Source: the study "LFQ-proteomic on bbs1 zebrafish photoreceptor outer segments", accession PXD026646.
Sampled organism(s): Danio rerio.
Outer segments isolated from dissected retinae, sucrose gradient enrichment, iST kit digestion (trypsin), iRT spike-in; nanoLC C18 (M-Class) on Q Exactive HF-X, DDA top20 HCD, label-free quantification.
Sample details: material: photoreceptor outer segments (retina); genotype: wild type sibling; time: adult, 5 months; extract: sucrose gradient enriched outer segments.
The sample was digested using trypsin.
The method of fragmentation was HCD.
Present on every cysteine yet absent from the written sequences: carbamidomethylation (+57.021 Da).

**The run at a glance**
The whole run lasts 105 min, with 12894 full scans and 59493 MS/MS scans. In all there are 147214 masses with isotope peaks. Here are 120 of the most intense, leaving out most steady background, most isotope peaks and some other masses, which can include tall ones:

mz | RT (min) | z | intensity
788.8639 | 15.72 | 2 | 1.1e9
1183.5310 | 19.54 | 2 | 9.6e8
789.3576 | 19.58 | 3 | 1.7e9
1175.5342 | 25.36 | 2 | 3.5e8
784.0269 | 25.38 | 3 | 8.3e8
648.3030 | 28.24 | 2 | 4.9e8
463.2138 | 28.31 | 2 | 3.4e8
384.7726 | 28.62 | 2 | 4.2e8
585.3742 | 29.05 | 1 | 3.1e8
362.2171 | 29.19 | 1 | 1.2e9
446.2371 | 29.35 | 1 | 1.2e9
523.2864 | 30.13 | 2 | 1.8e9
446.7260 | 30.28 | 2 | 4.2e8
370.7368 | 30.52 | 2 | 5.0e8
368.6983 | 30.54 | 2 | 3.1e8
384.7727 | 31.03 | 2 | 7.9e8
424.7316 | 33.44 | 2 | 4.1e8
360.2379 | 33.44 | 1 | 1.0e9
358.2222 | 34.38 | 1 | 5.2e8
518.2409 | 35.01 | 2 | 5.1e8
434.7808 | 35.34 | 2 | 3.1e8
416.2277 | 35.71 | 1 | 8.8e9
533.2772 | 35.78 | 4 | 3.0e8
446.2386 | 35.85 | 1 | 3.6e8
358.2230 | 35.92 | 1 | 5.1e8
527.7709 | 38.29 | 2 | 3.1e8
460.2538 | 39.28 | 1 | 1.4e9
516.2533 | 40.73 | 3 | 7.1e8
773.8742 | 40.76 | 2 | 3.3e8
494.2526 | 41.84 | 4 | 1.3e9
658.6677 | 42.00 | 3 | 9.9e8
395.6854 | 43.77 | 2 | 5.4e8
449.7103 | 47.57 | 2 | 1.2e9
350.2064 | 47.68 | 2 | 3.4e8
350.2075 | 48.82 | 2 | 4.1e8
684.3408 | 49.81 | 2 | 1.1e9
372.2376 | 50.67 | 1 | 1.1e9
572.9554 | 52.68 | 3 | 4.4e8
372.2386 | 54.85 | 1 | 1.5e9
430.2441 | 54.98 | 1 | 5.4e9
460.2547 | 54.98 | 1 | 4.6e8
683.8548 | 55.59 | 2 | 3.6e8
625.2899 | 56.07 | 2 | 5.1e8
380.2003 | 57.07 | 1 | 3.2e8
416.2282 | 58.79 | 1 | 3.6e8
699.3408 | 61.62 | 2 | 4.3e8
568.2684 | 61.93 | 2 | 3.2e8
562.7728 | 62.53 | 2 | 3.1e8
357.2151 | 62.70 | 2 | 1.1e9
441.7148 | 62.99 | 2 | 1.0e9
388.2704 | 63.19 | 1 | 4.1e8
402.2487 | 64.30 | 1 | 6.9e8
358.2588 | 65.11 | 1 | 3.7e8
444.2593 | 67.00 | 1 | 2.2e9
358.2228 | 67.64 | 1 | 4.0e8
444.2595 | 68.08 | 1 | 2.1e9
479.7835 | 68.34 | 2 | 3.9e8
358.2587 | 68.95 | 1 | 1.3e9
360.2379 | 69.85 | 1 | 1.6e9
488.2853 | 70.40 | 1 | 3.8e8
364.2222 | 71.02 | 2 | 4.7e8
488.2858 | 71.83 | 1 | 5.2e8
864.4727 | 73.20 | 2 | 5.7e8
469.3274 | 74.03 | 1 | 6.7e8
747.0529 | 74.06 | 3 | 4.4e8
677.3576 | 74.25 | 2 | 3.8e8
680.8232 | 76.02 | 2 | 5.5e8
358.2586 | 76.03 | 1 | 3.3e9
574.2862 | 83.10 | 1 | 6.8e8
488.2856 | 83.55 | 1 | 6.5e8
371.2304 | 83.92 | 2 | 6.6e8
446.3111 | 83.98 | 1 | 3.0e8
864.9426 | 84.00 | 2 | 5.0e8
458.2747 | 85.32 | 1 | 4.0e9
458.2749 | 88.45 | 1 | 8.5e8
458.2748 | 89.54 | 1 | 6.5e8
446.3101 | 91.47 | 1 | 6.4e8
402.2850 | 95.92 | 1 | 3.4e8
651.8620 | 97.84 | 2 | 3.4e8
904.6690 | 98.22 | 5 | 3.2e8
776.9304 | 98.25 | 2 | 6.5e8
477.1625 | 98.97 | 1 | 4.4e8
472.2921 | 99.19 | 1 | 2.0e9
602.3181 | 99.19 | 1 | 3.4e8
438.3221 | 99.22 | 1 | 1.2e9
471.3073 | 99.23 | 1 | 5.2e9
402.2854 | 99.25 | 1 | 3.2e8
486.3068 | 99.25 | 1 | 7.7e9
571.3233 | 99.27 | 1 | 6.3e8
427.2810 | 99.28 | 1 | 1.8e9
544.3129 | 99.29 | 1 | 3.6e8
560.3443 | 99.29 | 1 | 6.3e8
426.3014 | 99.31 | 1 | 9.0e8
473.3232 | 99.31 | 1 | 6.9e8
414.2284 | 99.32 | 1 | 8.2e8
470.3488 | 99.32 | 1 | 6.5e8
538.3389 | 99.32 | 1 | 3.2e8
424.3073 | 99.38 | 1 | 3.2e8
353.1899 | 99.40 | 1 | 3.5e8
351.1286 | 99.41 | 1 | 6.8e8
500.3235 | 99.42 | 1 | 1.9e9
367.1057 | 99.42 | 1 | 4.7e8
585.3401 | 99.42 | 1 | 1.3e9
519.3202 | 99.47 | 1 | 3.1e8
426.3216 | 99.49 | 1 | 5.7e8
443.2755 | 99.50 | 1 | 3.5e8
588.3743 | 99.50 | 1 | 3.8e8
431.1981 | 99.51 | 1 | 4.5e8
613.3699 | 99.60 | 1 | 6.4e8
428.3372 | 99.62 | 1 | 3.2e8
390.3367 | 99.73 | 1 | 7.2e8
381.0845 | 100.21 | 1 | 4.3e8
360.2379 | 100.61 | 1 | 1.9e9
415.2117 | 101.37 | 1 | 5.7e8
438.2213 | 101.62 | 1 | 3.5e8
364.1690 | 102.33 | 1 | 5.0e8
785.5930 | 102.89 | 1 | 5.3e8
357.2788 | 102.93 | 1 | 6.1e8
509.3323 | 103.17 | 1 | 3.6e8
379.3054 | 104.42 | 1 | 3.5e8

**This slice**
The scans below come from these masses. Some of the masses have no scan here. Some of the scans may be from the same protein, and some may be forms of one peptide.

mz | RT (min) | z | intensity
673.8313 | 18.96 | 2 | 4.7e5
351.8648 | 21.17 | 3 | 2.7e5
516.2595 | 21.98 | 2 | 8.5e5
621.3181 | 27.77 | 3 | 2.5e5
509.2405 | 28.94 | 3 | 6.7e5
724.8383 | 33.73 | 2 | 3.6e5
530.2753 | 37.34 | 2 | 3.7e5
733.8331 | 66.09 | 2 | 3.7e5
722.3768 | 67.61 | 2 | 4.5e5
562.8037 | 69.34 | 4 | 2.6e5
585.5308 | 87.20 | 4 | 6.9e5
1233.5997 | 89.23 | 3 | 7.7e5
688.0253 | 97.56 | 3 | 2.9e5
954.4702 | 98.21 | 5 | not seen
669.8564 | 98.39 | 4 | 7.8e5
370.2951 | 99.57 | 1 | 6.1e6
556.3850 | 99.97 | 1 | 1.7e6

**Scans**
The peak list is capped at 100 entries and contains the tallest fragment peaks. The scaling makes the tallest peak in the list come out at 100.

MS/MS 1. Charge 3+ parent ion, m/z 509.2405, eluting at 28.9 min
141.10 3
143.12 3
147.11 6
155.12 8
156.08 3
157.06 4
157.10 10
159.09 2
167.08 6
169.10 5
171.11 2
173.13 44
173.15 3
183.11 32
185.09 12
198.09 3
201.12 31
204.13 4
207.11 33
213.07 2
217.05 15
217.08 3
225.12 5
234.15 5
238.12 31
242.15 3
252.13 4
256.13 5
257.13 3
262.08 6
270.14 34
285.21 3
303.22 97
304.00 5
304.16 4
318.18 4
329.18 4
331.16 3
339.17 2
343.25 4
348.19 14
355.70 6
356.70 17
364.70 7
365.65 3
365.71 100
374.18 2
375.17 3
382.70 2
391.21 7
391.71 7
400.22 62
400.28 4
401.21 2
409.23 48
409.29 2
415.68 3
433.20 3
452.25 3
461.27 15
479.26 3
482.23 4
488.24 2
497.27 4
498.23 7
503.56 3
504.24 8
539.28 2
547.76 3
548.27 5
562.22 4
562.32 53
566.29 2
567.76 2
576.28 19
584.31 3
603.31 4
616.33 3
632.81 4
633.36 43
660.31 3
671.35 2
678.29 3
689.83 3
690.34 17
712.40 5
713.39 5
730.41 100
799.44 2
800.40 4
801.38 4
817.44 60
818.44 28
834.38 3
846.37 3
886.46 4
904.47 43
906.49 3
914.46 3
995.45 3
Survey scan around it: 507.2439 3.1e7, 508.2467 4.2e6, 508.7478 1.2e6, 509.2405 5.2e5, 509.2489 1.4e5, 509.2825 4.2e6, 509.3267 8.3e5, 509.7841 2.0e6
Assignments: y11++ at 576.28; y9++ at 498.23; b2 at 262.08; y1 at 147.11; y12++ at 632.81; y2 at 204.13; y3 at 318.18; y4 at 433.20; precursor-NH3+++ at 503.56; y9 at 995.45; y13++ at 689.83; b3 at 375.17; b2-CH4SO at 198.09; y10++ at 547.76; y11-NH3++ at 567.76
Likeliest peptide: M(ox)NLGVGAYRDDNGK [0.80]
Source protein: Aspartate aminotransferase (got2b, Q7ZWF5), if the peptide is right

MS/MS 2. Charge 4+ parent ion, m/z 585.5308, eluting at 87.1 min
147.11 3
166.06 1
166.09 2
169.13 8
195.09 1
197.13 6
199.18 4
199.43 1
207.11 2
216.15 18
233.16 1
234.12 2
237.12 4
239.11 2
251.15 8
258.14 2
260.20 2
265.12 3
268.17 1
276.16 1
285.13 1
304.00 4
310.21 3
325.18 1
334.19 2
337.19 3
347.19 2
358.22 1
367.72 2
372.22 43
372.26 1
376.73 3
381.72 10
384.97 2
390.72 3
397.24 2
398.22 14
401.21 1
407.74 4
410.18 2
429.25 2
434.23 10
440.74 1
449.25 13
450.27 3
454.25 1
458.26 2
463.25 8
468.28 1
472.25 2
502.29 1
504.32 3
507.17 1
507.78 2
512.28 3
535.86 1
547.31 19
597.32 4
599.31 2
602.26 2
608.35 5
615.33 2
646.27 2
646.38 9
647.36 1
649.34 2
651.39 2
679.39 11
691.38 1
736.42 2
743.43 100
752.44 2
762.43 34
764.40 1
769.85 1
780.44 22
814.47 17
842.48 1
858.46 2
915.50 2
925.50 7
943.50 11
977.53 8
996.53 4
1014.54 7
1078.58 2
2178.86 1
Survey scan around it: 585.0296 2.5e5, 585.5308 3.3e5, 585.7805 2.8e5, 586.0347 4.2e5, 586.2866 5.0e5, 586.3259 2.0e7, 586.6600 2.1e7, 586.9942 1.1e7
Assignments: none made
Likeliest peptide: no peptide assigned
Seems to contain ions of: IHFPLATYAPVISAEK, 3+, precursor 586.33. Ions: y1 at 147.11; b2 at 251.15; y2 at 276.16; y3 at 347.19; b3 at 398.22; y4 at 434.23; y5 at 547.31; b5 at 608.35; y6 at 646.38; b6 at 679.39; y7 at 743.43; b7 at 780.44; y8 at 814.47; b8 at 943.50; y9 at 977.53; b9 at 1014.54; y10 at 1078.58

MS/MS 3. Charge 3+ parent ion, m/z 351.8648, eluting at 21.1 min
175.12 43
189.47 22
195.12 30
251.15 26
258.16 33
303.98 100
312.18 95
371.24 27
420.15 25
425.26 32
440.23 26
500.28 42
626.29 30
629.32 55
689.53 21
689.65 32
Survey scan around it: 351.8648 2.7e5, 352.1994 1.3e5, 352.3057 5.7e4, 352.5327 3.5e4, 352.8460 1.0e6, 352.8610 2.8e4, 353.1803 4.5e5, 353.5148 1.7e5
Assignments: y2 at 312.18; b5 at 629.32; y1 at 175.12; b4 at 500.28; b2 at 258.16; y3 at 425.26; b3 at 371.24; internal LH at 251.15; b7++ at 440.23
Likeliest peptide: TRLEELHR [0.99]
Source protein: Spectrin alpha chain, non-erythrocytic 1 (sptan1, A0A8M9PQF2)

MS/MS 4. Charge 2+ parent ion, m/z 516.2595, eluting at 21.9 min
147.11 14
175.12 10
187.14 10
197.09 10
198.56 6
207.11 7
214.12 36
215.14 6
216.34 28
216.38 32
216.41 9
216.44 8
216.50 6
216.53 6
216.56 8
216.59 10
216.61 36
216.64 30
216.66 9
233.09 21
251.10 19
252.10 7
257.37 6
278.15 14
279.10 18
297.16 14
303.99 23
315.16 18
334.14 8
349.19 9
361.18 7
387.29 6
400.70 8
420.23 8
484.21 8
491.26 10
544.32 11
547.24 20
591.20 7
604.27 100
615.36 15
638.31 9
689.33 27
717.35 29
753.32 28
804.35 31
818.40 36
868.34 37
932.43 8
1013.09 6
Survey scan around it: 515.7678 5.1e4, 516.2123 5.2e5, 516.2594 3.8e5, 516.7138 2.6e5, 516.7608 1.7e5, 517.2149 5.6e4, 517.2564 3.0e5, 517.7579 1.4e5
Assignments: y6 at 604.27; y8 at 818.40; b2 at 214.12; y7 at 717.35; y5 at 547.24; b3 at 315.16; b3-H2O at 297.16; y1 at 175.12; b2-NH3 at 197.09; y8-H2O++ at 400.70; y3 at 361.18
Likeliest peptide: VNTLGGEADR [0.99]
Source protein: Spectrin alpha chain, non-erythrocytic 1 (sptan1, A0A8M9PQF2)

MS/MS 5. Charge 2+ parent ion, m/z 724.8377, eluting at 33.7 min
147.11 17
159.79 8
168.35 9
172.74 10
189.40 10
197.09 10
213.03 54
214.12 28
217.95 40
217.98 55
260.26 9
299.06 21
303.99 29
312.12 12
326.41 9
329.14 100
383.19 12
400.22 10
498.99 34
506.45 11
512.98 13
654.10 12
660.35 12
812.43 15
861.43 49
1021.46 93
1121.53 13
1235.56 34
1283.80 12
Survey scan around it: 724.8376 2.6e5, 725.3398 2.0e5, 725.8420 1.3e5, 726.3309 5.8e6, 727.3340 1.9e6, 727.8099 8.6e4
Assignments: b3 at 329.14; y9 at 1021.46; y8 at 861.43; y11 at 1235.56; b2 at 214.12; y1 at 147.11; y6 at 660.35; b3-NH3 at 312.12; b2-NH3 at 197.09
Likeliest peptide: VNDVCSNGDELVK [0.99]
Source protein: Spectrin alpha chain, non-erythrocytic 1 (sptan1, A0A8M9PQF2)

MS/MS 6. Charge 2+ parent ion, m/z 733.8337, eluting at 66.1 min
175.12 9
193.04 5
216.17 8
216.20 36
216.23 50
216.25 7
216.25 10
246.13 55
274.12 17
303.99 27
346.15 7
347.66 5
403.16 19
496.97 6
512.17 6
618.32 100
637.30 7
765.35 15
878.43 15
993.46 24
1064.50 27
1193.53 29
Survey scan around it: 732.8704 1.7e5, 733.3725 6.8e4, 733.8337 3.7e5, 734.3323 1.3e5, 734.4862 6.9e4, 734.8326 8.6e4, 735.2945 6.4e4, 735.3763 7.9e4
Assignments: a2 at 246.13; y10 at 1193.53; y9 at 1064.50; y8 at 993.46; b3 at 403.16; b2 at 274.12; y6 at 765.35; y7 at 878.43; y1 at 175.12; y5 at 637.30
Likeliest peptide: CLEADIQEFGER [0.99]
Source protein: Olfactory marker protein a (ompa, Q4QRD6)

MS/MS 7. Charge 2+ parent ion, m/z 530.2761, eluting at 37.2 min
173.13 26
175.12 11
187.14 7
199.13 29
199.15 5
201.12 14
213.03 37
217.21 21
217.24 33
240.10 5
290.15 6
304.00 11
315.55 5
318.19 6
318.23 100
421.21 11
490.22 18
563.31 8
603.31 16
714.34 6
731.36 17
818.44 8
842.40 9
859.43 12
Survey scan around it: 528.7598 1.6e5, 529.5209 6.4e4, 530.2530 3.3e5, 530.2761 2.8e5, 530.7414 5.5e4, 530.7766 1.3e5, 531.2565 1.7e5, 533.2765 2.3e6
Assignments: a2 at 173.13; y4 at 490.22; y6 at 731.36; y5 at 603.31; b2 at 201.12; y7 at 859.43; y1 at 175.12; y7-H2O++ at 421.21; y7-NH3 at 842.40; y6-NH3 at 714.34; y2 at 290.15
Likeliest peptide: SLQQLAEDR [0.99]
Source protein: Spectrin alpha chain, non-erythrocytic 1 (sptan1, A0A8M9PQF2)

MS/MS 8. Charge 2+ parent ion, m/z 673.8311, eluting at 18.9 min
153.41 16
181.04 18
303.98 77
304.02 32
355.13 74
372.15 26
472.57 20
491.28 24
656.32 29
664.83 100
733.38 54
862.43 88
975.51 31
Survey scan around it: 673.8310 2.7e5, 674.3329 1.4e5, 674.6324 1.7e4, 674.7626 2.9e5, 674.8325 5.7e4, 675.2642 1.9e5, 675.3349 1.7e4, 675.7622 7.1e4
Assignments: precursor-H2O++ at 664.83; y8 at 862.43; b3-NH3 at 355.13; y7 at 733.38; y9 at 975.51; b3 at 372.15; y5 at 491.28
Likeliest peptide: QDQIENQTAATK [0.90]
Source protein: Spectrin alpha chain, non-erythrocytic 1 (sptan1, A0A8M9PQF2)

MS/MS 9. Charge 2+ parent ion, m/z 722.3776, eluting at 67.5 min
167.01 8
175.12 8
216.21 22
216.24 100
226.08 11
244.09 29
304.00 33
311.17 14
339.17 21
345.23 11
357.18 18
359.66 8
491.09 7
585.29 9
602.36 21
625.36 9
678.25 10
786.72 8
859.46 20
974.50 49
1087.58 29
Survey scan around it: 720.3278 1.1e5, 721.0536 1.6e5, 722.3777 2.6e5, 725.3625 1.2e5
Assignments: y9 at 974.50; b2 at 244.09; y10 at 1087.58; y6 at 602.36; b3-H2O at 339.17; y8 at 859.46; b3 at 357.18; b2-H2O at 226.08; y3 at 345.23; b5 at 585.29; y1 at 175.12
Likeliest peptide: ENLLDEQGSIGLR [0.99]
Source protein: Spectrin alpha chain, non-erythrocytic 1 (sptan1, A0A8M9PQF2)

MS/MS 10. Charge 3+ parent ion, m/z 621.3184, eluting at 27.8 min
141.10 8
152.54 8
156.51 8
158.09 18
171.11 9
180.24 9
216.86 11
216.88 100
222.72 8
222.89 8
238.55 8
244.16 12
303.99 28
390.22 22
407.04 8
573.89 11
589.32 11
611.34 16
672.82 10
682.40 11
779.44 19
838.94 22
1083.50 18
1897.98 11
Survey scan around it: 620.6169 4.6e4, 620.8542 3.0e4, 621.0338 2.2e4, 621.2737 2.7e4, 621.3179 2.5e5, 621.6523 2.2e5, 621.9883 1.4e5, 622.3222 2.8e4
Assignments: y16++ at 838.94; y8++ at 390.22; y8 at 779.44; b10 at 1083.50; a2 at 158.09; y6 at 611.34; y2 at 244.16; y7 at 682.40
Likeliest peptide: NAEVRPTADEPAAAPQPK [0.90]
Source protein: Proline-rich mitotic checkpoint control factor (prcc, A3KQS1)

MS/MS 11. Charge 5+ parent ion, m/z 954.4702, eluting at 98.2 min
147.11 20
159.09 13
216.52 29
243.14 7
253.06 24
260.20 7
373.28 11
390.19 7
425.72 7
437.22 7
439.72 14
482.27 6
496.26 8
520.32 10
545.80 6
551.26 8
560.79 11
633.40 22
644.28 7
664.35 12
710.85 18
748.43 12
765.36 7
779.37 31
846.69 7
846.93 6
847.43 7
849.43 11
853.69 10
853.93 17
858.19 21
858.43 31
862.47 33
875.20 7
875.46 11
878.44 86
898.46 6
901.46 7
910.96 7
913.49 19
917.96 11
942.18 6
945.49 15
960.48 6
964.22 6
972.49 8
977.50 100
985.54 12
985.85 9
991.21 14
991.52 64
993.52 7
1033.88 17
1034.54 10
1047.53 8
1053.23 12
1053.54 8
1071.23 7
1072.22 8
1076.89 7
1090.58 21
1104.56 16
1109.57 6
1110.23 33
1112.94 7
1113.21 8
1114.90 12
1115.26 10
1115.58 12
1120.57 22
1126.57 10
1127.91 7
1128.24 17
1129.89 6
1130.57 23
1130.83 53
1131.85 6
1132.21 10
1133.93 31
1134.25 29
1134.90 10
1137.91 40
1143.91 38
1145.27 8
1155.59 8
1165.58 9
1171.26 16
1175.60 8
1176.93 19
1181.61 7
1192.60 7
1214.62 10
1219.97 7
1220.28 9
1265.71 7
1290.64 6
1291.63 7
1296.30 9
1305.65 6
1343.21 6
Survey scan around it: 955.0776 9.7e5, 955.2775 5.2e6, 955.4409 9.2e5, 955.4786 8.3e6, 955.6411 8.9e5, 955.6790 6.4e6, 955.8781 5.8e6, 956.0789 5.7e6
Assignments: none made
Likeliest peptide: unassigned

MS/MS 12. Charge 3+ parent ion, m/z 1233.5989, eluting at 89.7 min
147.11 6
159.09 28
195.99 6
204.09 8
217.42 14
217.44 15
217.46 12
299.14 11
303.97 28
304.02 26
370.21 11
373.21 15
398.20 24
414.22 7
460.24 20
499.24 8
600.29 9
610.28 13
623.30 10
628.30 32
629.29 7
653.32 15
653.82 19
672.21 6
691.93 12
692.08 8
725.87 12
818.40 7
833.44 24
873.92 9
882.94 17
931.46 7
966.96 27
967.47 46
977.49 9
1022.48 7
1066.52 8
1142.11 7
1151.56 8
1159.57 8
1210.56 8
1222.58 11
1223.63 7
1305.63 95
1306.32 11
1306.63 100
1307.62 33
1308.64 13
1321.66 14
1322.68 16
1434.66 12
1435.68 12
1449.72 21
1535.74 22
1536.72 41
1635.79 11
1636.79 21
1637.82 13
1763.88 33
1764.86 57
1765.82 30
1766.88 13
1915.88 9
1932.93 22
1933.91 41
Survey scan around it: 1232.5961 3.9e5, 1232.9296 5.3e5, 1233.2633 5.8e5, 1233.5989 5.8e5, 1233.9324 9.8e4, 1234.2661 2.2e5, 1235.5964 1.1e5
Assignments: none made
Likeliest peptide: no peptide assigned

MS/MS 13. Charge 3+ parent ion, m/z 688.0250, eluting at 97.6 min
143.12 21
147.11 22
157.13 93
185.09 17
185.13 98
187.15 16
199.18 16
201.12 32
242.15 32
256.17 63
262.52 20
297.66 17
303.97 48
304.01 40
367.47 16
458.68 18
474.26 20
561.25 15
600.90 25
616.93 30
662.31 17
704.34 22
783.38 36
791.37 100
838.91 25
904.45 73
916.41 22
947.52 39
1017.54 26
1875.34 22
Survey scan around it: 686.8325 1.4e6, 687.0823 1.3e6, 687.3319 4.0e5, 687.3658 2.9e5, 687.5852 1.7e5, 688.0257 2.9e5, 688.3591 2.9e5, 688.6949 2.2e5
Assignments: y7 at 791.37; b2 at 185.13; a2 at 157.13; y8 at 904.45; b3 at 256.17; y14++ at 783.38; y2-NH3 at 201.12; internal LQ at 242.15; y9 at 1017.54; y15-NH3++ at 838.91; y6 at 704.34; y1 at 147.11
Likeliest peptide: IAALQSFADQLISADHYAK [0.90]
Source protein: Spectrin alpha chain, non-erythrocytic 1 (sptan1, A0A8M9PQF2)

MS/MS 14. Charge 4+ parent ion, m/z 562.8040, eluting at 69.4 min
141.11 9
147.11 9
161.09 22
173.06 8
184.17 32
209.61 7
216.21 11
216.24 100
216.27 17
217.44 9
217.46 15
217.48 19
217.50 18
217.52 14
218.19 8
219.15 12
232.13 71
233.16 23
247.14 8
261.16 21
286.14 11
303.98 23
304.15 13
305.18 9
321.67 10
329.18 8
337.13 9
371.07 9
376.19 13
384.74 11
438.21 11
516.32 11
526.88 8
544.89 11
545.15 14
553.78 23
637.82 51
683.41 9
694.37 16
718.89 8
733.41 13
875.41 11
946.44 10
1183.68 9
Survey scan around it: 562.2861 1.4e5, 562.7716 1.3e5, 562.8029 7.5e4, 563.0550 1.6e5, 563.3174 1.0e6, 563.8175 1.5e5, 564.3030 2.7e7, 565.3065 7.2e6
Assignments: b12++ at 637.82; b10++ at 553.78; b13++ at 694.37; y7 at 733.41; y1 at 147.11; y3 at 305.18
Likeliest peptide: RLEAELGAHEPAIQSVLETGK [0.90]
Source protein: Spectrin alpha chain, non-erythrocytic 1 (sptan1, A0A8M9PQF2)

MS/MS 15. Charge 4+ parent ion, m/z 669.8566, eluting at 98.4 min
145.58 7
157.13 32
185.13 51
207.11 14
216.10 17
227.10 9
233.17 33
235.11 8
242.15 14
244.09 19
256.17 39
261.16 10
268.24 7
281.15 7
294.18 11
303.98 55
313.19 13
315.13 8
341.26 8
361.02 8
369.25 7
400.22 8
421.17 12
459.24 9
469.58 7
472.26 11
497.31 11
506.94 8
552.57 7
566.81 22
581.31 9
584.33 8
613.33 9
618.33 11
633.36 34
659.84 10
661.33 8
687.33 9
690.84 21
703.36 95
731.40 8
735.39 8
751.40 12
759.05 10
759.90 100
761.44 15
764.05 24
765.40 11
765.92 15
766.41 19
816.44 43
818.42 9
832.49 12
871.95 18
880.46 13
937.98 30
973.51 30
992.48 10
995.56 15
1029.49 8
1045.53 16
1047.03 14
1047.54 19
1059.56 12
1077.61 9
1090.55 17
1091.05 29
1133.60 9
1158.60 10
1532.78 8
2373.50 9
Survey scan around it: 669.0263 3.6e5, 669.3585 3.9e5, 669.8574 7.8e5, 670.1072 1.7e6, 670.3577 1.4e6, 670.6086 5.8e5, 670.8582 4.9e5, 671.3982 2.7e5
Relative to scan 13, the neutral mass is about 614.34 Da heavier. Recurring here: that scan's b2 and b3. Shifted by that mass, divided by the ion's charge: that scan's y1 to 761.44 (y6 here), y14++ to 1090.55 (y19++ here).
Assignments: y13++ at 759.90; y12++ at 703.36; b2 at 185.13; y14++ at 816.44; b3 at 256.17; y5 at 633.36; internal IF-CO at 233.17; a2 at 157.13; y17++ at 973.51; y16++ at 937.98; y19++ 13C at 1091.05; y9++ at 566.81; internal DQ at 244.09; y18++ 13C at 1047.54; y15-NH3++ at 871.95; y19++ at 1090.55; internal QS at 216.10; b10 at 1045.53; y8 at 995.56; y6 at 761.44; internal LQ at 242.15; internal SF-CO at 207.11; y18++ at 1047.03; y15++ at 880.46; internal ALQ at 313.19; internal SFAD at 421.17; y13-NH3++ at 751.40; y7 at 832.49; y2 at 294.18; b5 at 497.31; y11++ at 659.84; internal IF at 261.16; b11 at 1158.60; internal PE at 227.10; y13+++ at 506.94; internal ALQS at 400.22; internal SF at 235.11; a4 at 341.26; b7 at 731.40; internal ADQ at 315.13; b4 at 369.25
Likeliest peptide: IAALQSFADQLISADHYAKPEIFK [0.99]
Source protein: Spectrin alpha chain, non-erythrocytic 1 (sptan1, A0A8M9PQF2)

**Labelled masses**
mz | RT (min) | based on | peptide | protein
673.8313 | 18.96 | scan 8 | QDQIENQTAATK | sptan1
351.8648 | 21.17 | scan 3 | TRLEELHR | sptan1
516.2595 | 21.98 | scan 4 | VNTLGGEADR | sptan1
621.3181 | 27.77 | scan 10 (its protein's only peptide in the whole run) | NAEVRPTADEPAAAPQPK | prcc (rests on one peptide)
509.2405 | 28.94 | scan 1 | M(ox)NLGVGAYRDDNGK (uncertain) | got2b, if the peptide is right
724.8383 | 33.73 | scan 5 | VNDVCSNGDELVK | sptan1
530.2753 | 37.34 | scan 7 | SLQQLAEDR | sptan1
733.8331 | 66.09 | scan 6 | CLEADIQEFGER | ompa
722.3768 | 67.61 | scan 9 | ENLLDEQGSIGLR | sptan1
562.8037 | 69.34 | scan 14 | RLEAELGAHEPAIQSVLETGK | sptan1
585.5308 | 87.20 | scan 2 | unlabelled | -
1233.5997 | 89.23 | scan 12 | unlabelled | -
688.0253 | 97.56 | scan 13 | IAALQSFADQLISADHYAK | sptan1
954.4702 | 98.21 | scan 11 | unlabelled | -
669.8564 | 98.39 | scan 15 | IAALQSFADQLISADHYAKPEIFK | sptan1
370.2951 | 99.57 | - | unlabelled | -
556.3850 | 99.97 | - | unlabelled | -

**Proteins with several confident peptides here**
- Scans 3, 4, 5, 7, 8, 9, 13, 14 and 15: 9 peptides of Spectrin alpha chain, non-erythrocytic 1 (sptan1, A0A8M9PQF2). These scans cover residues 122-129, 311-320, 1033-1057, 1220-1228, 1504-1527, 1816-1836 and 1934-1946 of its 2501 residues.